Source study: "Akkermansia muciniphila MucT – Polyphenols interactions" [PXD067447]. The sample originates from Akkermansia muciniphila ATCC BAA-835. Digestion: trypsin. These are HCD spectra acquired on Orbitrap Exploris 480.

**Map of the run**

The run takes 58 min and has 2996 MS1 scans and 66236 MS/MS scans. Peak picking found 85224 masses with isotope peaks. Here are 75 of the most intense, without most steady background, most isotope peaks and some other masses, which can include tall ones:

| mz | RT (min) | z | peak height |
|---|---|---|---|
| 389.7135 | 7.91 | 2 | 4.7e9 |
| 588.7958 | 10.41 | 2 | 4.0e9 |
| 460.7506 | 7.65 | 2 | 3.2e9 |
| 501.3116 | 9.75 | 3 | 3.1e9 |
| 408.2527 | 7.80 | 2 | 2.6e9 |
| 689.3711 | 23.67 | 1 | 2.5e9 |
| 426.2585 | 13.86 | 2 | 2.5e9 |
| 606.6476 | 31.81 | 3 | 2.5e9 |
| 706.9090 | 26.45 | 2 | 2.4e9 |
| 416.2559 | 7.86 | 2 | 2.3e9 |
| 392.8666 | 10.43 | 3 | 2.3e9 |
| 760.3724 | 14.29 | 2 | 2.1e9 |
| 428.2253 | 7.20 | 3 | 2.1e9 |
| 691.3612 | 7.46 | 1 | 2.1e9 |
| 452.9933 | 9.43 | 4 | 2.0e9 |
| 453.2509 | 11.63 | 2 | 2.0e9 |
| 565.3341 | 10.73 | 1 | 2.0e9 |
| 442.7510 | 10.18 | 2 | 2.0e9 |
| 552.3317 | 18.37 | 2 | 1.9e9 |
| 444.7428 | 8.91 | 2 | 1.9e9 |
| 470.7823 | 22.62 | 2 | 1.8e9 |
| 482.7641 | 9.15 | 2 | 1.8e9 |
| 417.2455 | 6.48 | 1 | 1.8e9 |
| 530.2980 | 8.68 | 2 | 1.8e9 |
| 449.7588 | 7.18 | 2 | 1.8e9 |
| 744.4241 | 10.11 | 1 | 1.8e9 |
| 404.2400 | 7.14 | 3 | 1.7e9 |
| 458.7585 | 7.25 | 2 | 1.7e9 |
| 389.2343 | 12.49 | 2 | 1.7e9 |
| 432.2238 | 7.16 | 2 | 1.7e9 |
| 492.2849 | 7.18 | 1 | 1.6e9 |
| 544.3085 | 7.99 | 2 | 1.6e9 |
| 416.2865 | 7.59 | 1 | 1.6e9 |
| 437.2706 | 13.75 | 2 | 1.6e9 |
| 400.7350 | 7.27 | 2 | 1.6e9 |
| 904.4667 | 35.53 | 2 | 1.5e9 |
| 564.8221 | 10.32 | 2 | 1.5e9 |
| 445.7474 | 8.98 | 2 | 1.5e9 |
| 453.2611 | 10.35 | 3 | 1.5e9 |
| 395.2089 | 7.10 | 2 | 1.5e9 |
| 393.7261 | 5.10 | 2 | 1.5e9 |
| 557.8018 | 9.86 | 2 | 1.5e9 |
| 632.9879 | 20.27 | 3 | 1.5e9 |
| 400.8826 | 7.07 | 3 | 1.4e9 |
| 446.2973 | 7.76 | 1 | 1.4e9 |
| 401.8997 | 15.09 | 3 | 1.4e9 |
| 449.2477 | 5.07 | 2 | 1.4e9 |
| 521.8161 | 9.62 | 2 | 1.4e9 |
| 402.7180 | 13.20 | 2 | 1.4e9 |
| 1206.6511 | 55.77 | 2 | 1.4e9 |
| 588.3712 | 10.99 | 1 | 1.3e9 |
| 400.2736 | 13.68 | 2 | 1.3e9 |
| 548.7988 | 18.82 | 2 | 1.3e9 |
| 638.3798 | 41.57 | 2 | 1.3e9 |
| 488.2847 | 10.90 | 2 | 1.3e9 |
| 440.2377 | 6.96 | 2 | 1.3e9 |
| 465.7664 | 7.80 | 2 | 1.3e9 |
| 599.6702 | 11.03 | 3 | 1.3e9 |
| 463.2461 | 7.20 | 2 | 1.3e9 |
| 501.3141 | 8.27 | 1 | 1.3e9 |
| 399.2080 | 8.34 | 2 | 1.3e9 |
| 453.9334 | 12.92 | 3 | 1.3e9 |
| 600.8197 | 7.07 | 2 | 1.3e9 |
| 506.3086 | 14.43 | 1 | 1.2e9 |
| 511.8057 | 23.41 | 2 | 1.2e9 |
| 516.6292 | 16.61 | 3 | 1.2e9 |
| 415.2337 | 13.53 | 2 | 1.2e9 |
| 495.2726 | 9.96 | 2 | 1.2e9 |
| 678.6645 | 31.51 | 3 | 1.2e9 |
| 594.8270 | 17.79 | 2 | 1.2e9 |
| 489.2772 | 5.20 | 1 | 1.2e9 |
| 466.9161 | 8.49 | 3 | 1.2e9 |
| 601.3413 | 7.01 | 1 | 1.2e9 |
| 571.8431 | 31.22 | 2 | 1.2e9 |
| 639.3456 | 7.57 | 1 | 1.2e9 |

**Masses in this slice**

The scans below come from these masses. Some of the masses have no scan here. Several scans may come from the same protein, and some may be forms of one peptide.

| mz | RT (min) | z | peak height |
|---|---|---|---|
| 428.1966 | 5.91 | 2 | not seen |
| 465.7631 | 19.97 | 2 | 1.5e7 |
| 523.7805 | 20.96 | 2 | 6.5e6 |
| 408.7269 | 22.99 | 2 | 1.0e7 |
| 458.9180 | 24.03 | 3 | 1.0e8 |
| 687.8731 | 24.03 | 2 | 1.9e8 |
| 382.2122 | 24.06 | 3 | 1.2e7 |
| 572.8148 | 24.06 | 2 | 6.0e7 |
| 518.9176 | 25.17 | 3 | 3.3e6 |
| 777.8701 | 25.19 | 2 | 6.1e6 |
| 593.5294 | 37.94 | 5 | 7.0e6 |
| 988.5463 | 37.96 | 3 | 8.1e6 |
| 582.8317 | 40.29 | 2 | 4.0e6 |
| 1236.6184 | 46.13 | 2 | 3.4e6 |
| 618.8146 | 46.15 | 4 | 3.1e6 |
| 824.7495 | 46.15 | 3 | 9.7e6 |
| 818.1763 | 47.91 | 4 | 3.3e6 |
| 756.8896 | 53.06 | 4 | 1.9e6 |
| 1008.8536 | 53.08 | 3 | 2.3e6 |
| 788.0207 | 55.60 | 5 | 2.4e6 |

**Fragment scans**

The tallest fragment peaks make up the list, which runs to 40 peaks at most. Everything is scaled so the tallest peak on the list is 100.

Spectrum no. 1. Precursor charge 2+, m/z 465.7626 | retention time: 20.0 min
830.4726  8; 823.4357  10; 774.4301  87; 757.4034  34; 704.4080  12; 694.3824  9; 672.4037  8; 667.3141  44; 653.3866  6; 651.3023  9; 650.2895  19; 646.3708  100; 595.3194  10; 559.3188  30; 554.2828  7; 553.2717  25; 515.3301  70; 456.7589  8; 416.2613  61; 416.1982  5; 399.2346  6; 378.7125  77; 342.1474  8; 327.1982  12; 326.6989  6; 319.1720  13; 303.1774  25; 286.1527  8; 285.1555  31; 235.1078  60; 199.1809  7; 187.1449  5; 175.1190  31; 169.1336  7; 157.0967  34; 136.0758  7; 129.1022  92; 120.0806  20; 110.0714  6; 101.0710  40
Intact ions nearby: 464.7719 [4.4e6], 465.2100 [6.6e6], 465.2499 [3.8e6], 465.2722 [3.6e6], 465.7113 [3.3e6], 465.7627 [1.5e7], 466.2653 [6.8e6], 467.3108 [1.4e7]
Assignments:
* 101.07 = Imm-Q
* 129.10 = a2
* 157.10 = b2
* 175.12 = y1
* 285.16 = b3
* 286.15 = y2-NH3
* 303.18 = y2
* 399.23 = y3-NH3
* 416.20 = b4
* 416.26 = y3
* 456.76 = p-H2O²⁺
* 515.33 = y4
* 646.37 = y5
* 757.40 = y6-NH3
* 774.43 = y6
ID: GVQMVLQR
Assignment confidence: 99%
From: ATP synthase subunit beta (atpD, B2UNX4)

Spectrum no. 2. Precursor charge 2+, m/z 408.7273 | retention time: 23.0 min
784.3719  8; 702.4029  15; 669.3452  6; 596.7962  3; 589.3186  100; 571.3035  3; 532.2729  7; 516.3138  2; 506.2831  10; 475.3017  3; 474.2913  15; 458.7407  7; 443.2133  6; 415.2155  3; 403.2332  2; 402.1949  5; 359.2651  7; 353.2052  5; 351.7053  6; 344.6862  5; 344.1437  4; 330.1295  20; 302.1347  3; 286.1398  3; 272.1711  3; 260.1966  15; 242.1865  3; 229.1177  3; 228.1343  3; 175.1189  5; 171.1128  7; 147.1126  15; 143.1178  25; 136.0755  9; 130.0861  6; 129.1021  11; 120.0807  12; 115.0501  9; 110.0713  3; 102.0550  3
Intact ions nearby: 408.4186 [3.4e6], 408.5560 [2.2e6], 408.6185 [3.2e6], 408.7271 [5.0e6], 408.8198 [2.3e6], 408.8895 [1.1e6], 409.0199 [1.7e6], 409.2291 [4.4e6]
Assignments:
* 115.05 = b2
* 129.10 = y1-H2O
* 130.09 = y1-NH3
* 143.12 = int(GI-CO)
* 147.11 = y1
* 171.11 = int(GI)
* 228.13 = b3
* 229.12 = int(ID)
* 242.19 = y2-H2O
* 260.20 = y2
* 286.14 = int(GID)
* 330.13 = int(DDV)
* 344.14 = int(IDD)
* 351.71 = y6²⁺
* 359.27 = y3
* 443.21 = int(IDDV)
* 474.29 = y4
* 571.30 = y5-H2O
* 589.32 = y5
* 702.40 = y6
ID: GGIDDVLK
Assignment confidence: 99%
From: ATP synthase subunit beta (atpD, B2UNX4)

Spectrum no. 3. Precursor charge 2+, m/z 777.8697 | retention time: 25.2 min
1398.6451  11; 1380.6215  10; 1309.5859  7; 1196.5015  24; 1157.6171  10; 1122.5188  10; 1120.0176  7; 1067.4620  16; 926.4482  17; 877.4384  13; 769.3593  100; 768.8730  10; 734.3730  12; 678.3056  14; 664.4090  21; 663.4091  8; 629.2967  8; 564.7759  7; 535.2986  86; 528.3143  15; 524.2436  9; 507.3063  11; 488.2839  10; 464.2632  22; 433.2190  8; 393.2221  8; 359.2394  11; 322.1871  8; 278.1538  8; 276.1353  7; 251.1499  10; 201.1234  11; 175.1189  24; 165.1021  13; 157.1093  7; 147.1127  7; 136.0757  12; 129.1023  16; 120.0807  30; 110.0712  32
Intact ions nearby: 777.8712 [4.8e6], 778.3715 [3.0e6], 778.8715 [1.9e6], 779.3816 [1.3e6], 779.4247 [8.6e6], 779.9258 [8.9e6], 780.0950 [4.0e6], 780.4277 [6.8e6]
Assignments:
* 120.08 = Imm-F
* 136.08 = Imm-Y
* 157.11 = y1-H2O
* 175.12 = y1
* 359.24 = y3
* 433.22 = b3
* 488.28 = y4
* 678.31 = b5
* 768.87 = p-H2O²⁺
* 769.36 = p-NH3²⁺
* 877.44 = y7
* 1067.46 = b8
* 1122.52 = y9
* 1196.50 = b9
* 1309.59 = b10
* 1380.62 = b11
* 1398.65 = y11
ID: RFENMPYEEIAR
Assignment confidence: 99%
From: RNA polymerase, sigma-24 subunit, ECF subfamily (Amuc_1836, B2UN43)

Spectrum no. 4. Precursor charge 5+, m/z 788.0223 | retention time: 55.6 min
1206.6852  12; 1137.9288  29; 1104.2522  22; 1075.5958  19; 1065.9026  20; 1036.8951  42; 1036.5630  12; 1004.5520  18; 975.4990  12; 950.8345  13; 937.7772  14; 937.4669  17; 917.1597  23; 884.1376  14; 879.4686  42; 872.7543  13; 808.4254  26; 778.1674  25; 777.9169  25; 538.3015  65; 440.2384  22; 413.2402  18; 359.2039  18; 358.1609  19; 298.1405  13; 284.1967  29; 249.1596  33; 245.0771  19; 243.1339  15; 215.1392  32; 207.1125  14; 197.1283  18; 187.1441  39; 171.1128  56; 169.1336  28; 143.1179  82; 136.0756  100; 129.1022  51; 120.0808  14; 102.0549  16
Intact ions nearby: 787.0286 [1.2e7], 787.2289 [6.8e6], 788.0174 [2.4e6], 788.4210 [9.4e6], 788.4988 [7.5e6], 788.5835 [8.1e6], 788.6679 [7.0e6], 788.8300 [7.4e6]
Assignments: no assignments
ID: unidentified

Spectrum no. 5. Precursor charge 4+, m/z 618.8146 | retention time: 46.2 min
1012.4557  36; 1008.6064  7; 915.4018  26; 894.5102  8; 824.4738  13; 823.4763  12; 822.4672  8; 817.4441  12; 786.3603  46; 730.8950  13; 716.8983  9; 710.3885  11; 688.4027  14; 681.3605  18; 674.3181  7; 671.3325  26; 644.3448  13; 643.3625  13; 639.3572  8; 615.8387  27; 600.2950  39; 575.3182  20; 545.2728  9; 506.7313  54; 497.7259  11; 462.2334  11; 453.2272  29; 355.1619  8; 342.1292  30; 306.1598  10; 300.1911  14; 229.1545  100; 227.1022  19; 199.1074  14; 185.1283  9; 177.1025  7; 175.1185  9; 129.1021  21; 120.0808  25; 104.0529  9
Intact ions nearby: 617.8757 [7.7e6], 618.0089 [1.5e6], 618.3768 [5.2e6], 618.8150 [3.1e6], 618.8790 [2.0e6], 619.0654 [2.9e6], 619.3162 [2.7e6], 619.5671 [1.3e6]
Assignments:
* 104.05 = Imm-M
* 120.08 = Imm-F
* 175.12 = y1
* 177.10 = a2
* 199.11 = int(PE-CO)
* 227.10 = int(PE)
* 306.16 = y2
* 342.13 = int(PED)
* 453.23 = y3
* 462.23 = b4
* 497.73 = y8-H2O²⁺
* 506.73 = y8²⁺
* 575.32 = b5
* 600.30 = y4
* 615.84 = b11²⁺
* 671.33 = y5
* 681.36 = b12²⁺
* 688.40 = b6
* 730.90 = b13²⁺
* 786.36 = y6
* 817.44 = b7
* 915.40 = y7
* 1012.46 = y8
ID: GFKEILEGKLDMVPEDAFFMR
Assignment confidence: 99%
From: ATP synthase subunit beta (atpD, B2UNX4)

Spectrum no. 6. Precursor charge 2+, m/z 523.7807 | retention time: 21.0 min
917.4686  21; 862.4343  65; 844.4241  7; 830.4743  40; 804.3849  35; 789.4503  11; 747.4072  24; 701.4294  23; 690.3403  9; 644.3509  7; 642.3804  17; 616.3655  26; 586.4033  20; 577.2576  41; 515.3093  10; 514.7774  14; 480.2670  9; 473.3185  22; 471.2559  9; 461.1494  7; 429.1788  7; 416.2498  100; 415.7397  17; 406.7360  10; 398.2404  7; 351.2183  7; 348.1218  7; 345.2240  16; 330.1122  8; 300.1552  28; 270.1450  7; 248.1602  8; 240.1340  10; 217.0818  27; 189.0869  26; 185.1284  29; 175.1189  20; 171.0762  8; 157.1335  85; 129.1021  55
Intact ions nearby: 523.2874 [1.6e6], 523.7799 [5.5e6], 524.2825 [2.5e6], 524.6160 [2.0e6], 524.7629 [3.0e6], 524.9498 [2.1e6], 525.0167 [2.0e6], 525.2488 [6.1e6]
Assignments:
* 129.10 = y1-H2O
* 157.13 = a2
* 185.13 = b2
* 248.16 = y2
* 270.15 = int(PAT)
* 300.16 = b3
* 330.11 = int(DMT-H2O)
* 348.12 = int(DMT)
* 398.24 = y4-H2O
* 416.25 = y4
* 514.78 = p-H2O²⁺
* 616.37 = y6
* 747.41 = y7
* 844.42 = y8-H2O
* 862.43 = y8
ID: ALDMTVPATK
Assignment confidence: 99%
From: RNA polymerase, sigma-24 subunit, ECF subfamily (Amuc_1836, B2UN43)

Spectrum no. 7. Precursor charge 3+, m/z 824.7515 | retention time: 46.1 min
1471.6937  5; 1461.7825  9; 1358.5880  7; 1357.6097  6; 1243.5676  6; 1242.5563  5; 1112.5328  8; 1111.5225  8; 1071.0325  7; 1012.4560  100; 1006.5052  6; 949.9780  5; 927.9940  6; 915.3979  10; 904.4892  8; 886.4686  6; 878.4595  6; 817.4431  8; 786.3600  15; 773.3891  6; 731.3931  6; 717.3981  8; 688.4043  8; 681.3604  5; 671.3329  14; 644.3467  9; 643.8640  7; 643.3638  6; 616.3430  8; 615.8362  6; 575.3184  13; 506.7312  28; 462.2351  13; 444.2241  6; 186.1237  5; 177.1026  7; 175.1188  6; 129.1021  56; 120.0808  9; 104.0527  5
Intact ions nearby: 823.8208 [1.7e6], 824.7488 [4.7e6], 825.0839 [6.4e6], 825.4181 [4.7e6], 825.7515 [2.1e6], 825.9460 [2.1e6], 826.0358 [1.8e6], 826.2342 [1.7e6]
Same neutral mass as scan 5, at another charge and at about the same time. Recurring here: that scan's b11²⁺, b12²⁺, y1, y5, y6, y7, y8 and y8²⁺.
Assignments:
* 104.05 = Imm-M
* 120.08 = Imm-F
* 175.12 = y1
* 177.10 = a2
* 186.12 = int(GK)
* 444.22 = b4-H2O
* 462.24 = b4
* 506.73 = y8²⁺
* 575.32 = b5
* 615.84 = b11²⁺
* 616.34 = b11²⁺ isotope
* 671.33 = y5
* 681.36 = b12²⁺
* 688.40 = b6
* 786.36 = y6
* 817.44 = b7
* 915.40 = y7
* 1012.46 = y8
* 1111.52 = y9
* 1112.53 = y9 isotope
* 1242.56 = y10
* 1243.57 = y10 isotope
ID: GFKEILEGKLDMVPEDAFFMR
Assignment confidence: 99%
From: ATP synthase subunit beta (atpD, B2UNX4)

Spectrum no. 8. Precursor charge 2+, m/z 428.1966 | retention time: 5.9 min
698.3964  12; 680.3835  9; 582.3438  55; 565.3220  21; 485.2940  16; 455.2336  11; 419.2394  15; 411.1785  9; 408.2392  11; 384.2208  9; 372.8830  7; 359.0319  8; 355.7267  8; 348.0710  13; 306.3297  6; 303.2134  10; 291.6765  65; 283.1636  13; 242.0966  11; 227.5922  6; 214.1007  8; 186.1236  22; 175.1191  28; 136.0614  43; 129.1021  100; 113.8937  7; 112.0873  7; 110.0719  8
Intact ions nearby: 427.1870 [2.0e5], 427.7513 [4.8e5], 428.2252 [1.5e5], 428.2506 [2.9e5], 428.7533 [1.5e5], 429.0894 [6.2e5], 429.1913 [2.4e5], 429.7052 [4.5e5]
Assignments: no assignments
ID: unassigned

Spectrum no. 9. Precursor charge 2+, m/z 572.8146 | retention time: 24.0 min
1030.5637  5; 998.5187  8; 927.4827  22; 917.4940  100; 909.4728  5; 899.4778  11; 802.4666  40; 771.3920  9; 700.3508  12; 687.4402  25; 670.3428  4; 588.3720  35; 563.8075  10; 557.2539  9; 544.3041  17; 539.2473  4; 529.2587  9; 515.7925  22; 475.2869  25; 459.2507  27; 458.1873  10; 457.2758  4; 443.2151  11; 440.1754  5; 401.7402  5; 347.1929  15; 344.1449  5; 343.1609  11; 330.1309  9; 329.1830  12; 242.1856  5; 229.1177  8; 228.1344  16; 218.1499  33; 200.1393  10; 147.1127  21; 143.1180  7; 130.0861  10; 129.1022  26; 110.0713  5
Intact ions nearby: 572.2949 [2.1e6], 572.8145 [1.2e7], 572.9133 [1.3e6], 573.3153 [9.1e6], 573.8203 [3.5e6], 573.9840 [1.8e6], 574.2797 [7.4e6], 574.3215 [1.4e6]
Against scan 2, this peptide measures about 328.17 Da heavier. Shared peaks include that scan's b3 and y1. Moved by the same mass, divided by the ion's charge: that scan's y2 to 588.37 (y5 here), y3 to 687.44 (y6 here), y4 to 802.47 (y7 here), y5 to 917.49 (y8 here), y6²⁺ to 515.79 (y9²⁺ here).
Assignments:
* 129.10 = y1-H2O
* 130.09 = y1-NH3
* 147.11 = y1
* 200.14 = a3
* 218.15 = y2
* 228.13 = b3
* 229.12 = int(ID)
* 242.19 = int(LK)
* 329.18 = y3-H2O
* 330.13 = int(DDV)
* 343.16 = b4
* 344.14 = int(IDD)
* 347.19 = y3
* 401.74 = y7²⁺
* 440.18 = b5-H2O
* 443.22 = int(IDDV)
* 457.28 = y4-H2O
* 458.19 = b5
* 459.25 = y8²⁺
* 475.29 = y4
* 515.79 = y9²⁺
* 529.26 = a6
* 539.25 = b6-H2O
* 544.30 = y10²⁺
* 557.25 = b6
* 563.81 = p-H2O²⁺
* 588.37 = y5
* 670.34 = b7
* 687.44 = y6
* 802.47 = y7
* 899.48 = y8-H2O
* 909.47 = b9-H2O
* 917.49 = y8
* 927.48 = b9
* 998.52 = b10
ID: GGIDDVLKEAK
Assignment confidence: 99%
From: ATP synthase subunit beta (atpD, B2UNX4)

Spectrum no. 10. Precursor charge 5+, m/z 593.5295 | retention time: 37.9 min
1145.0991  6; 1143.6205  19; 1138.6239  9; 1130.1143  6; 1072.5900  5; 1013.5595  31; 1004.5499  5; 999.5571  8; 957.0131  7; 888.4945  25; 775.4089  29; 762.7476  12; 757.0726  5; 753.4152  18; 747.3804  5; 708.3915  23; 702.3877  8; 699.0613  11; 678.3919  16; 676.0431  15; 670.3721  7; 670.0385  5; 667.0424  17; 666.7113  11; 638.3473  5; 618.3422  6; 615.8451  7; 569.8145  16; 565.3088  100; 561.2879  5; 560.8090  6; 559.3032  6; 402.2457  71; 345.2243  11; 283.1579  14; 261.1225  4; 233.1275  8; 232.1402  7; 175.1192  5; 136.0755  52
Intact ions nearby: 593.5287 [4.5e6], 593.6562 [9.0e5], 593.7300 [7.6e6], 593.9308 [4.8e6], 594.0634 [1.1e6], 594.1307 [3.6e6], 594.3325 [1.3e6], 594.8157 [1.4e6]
Assignments:
* 136.08 = Imm-Y
* 175.12 = y1
* 232.14 = y2
* 233.13 = int(PY-CO)
* 261.12 = int(PY)
* 283.16 = y5²⁺
* 345.22 = y3
* 402.25 = y4
* 560.81 = y10-H2O²⁺
* 565.31 = y5
* 569.81 = y10²⁺
* 638.35 = b17³⁺
* 676.04 = b18³⁺
* 678.39 = y6
* 708.39 = b19³⁺
* 762.75 = b20³⁺
* 775.41 = b7
* 888.49 = b8
* 957.01 = b17²⁺
* 1004.55 = b18-H2O²⁺
* 1013.56 = b18²⁺
* 1138.62 = y10
* 1143.62 = b20²⁺
ID: ARLFGTEIPNEKRIEASLPYIYGIGR
Assignment confidence: 90%
From: Small ribosomal subunit protein uS13 (rpsM, B2UNG5)

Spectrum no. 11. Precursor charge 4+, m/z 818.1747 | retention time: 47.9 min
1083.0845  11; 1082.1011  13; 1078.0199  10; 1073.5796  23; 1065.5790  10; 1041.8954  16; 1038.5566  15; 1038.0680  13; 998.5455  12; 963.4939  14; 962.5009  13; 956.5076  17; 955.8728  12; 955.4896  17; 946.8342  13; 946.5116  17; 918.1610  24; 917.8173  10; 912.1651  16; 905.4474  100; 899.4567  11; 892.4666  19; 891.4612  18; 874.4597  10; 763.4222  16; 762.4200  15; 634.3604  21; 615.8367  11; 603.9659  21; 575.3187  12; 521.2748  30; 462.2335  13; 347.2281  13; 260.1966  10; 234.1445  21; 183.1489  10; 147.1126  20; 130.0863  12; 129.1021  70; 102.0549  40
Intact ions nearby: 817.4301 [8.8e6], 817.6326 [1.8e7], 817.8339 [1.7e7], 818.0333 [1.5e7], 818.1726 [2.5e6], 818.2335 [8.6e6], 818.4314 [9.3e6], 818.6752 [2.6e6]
Compared with scan 7, this peptide measures about 797.44 Da heavier. Shared peaks include scan 7's b4, b5 and b11²⁺. Shifted by that mass, divided by the ion's charge: scan 7's y8²⁺ to 905.45 (y16²⁺ here).
Assignments:
* 102.05 = Imm-E
* 129.10 = y1-H2O
* 130.09 = y1-NH3
* 147.11 = y1
* 260.20 = y2
* 462.23 = b4
* 575.32 = b5
* 603.97 = y16³⁺
* 615.84 = b11²⁺
* 874.46 = b8
* 905.45 = y16²⁺
* 1078.02 = y19²⁺
ID: GFKEILEGKLDMVPEDAFFMRGGIDDVLK
Assignment confidence: 90%
From: ATP synthase subunit beta (atpD, B2UNX4)

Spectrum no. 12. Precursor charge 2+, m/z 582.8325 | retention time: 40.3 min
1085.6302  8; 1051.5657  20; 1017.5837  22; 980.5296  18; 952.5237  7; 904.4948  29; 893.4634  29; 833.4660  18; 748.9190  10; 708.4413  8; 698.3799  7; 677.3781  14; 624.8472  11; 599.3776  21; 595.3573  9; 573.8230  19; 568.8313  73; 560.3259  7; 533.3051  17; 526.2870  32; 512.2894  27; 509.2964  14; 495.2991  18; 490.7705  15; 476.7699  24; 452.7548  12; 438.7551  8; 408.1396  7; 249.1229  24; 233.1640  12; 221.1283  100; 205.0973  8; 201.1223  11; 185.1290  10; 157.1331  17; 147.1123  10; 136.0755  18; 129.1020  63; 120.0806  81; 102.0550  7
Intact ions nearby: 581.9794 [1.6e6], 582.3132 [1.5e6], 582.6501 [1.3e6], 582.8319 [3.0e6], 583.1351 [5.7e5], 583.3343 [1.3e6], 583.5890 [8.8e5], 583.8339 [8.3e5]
Assignments: no assignments
ID: not identified

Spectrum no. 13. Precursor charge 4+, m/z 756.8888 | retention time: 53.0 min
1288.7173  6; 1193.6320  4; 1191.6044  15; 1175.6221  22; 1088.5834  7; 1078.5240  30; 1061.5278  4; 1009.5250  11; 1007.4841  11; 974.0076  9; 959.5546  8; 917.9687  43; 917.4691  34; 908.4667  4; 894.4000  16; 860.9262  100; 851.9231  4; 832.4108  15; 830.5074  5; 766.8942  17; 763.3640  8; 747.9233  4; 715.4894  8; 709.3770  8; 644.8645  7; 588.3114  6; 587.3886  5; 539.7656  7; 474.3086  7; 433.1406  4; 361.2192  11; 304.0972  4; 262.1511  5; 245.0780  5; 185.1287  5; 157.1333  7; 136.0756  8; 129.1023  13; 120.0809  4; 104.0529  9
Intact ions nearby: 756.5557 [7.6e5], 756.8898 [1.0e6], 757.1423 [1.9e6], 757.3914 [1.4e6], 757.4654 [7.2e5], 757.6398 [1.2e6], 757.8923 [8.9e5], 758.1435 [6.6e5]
Assignments:
* 104.05 = Imm-M
* 136.08 = Imm-Y
* 157.13 = int(IA-CO)
* 185.13 = int(IA)
* 245.08 = int(DE)
* 262.15 = y2
* 304.10 = int(GMD)
* 361.22 = y3
* 433.14 = int(GMDE)
* 474.31 = y4
* 539.77 = b9²⁺
* 587.39 = y5
* 588.31 = y10²⁺
* 644.86 = y11²⁺
* 709.38 = y12²⁺
* 715.49 = y6
* 763.36 = b6
* 766.89 = y13²⁺
* 830.51 = y7
* 832.41 = y14²⁺
* 851.92 = y15-H2O²⁺
* 860.93 = y15²⁺
* 894.40 = b7
* 908.47 = y16-H2O²⁺
* 917.47 = y16²⁺
* 917.97 = y16²⁺ isotope
* 959.55 = y8
* 974.01 = y17²⁺
* 1007.48 = b8
* 1009.53 = y18²⁺
* 1078.52 = b9
* 1088.58 = y9
* 1175.62 = y10
* 1191.60 = b10
* 1288.72 = y11
ID: YKDLQDMIAILGMDELSEEDKLIVSR
Assignment confidence: 98%
From: ATP synthase subunit beta (atpD, B2UNX4)

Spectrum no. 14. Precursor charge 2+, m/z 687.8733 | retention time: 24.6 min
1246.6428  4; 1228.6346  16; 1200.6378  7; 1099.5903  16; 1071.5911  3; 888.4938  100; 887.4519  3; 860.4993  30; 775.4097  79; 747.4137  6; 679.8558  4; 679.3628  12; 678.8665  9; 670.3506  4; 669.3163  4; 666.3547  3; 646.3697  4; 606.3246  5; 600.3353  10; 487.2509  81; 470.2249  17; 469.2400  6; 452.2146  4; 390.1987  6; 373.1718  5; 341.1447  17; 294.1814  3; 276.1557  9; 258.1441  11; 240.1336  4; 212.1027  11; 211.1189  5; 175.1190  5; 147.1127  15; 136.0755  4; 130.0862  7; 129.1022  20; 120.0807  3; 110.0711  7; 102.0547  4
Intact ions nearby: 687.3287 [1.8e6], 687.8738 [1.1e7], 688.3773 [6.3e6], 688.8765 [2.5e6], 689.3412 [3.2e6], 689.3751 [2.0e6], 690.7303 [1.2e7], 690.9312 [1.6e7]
Assignments:
* 102.05 = Imm-E
* 120.08 = Imm-F
* 129.10 = y1-H2O
* 130.09 = y1-NH3
* 147.11 = y1
* 211.12 = b2-NH3
* 212.10 = int(PN)
* 258.14 = y2-H2O
* 276.16 = y2
* 341.14 = int(PNE)
* 373.17 = y3-NH3
* 390.20 = y3
* 469.24 = y4-H2O
* 470.22 = y4-NH3
* 487.25 = y4
* 600.34 = y5
* 646.37 = b6
* 678.87 = p-H2O²⁺
* 679.36 = p-NH3²⁺
* 747.41 = a7
* 775.41 = b7
* 860.50 = a8
* 887.45 = y8
* 888.49 = b8
* 1071.59 = a10
* 1099.59 = b10
* 1200.64 = a11
* 1228.63 = b11
ID: ARLFGTEIPNEK
Assignment confidence: 99%
From: Small ribosomal subunit protein uS13 (rpsM, B2UNG5)

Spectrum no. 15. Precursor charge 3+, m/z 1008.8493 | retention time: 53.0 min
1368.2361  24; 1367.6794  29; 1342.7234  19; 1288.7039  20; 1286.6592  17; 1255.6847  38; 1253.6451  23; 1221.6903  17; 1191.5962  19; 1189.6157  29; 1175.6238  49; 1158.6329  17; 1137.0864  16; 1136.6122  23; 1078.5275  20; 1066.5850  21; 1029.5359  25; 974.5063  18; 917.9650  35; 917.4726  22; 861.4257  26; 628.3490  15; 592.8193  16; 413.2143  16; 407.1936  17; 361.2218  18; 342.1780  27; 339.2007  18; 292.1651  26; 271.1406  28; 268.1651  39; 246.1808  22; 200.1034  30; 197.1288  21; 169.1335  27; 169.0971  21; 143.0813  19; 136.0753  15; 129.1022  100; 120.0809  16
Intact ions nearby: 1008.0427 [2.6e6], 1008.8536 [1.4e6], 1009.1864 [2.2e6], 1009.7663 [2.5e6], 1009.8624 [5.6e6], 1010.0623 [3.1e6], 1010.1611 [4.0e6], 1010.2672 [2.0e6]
Same neutral mass as scan 13, in a different charge state and at about the same time. The peaks in common include that scan's b9, b10, y3, y10, y11 and y16²⁺.
Assignments:
* 136.08 = Imm-Y
* 292.17 = b2
* 361.22 = y3
* 407.19 = b3
* 917.47 = y16²⁺
* 1078.53 = b9
* 1175.62 = y10
* 1191.60 = b10
* 1286.66 = b11-H2O
* 1288.70 = y11
ID: YKDLQDMIAILGMDELSEEDKLIVSR
Assignment confidence: 90%
From: ATP synthase subunit beta (atpD, B2UNX4)

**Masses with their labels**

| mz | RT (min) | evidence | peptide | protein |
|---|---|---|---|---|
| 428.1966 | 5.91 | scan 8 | unknown | - |
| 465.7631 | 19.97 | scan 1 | GVQMVLQR | atpD |
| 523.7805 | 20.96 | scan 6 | ALDMTVPATK | RNA polymerase, sigma-24 subunit, ECF subfamily (B2UN43) |
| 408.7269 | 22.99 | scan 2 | GGIDDVLK | atpD |
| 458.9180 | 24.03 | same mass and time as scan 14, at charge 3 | ARLFGTEIPNEK | rpsM |
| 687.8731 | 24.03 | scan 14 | ARLFGTEIPNEK | rpsM |
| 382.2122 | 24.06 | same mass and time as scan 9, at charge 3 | GGIDDVLKEAK | atpD |
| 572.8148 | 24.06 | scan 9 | GGIDDVLKEAK | atpD |
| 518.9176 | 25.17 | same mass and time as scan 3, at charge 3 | RFENMPYEEIAR | RNA polymerase, sigma-24 subunit, ECF subfamily (B2UN43) |
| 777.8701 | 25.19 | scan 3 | RFENMPYEEIAR | RNA polymerase, sigma-24 subunit, ECF subfamily (B2UN43) |
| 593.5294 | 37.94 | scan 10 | ARLFGTEIPNEKRIEASLPYIYGIGR | rpsM |
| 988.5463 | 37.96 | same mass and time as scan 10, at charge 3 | ARLFGTEIPNEKRIEASLPYIYGIGR | rpsM |
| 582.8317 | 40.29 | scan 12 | unknown | - |
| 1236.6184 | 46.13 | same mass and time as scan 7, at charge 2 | GFKEILEGKLDMVPEDAFFMR | atpD |
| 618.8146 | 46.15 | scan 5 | GFKEILEGKLDMVPEDAFFMR | atpD |
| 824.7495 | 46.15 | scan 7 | GFKEILEGKLDMVPEDAFFMR | atpD |
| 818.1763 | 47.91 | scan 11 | GFKEILEGKLDMVPEDAFFMRGGIDDVLK | atpD |
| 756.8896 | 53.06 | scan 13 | YKDLQDMIAILGMDELSEEDKLIVSR | atpD |
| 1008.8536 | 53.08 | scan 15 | YKDLQDMIAILGMDELSEEDKLIVSR | atpD |
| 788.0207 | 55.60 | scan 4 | unknown | - |

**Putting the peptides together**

- Scans 1, 2, 5, 7, 9, 11, 13 and 15: 6 peptides of ATP synthase subunit beta (atpD, B2UNX4). These scans cover residues 375-408 and 442-473 of its 473 residues.
- Scans 3 and 6: 2 peptides of RNA polymerase, sigma-24 subunit, ECF subfamily (Amuc_1836, B2UN43). These scans cover residues 157-178 of its 197 residues.
- Scans 10 and 14: 2 peptides of Small ribosomal subunit protein uS13 (rpsM, B2UNG5). These scans cover residues 2-27 of its 125 residues.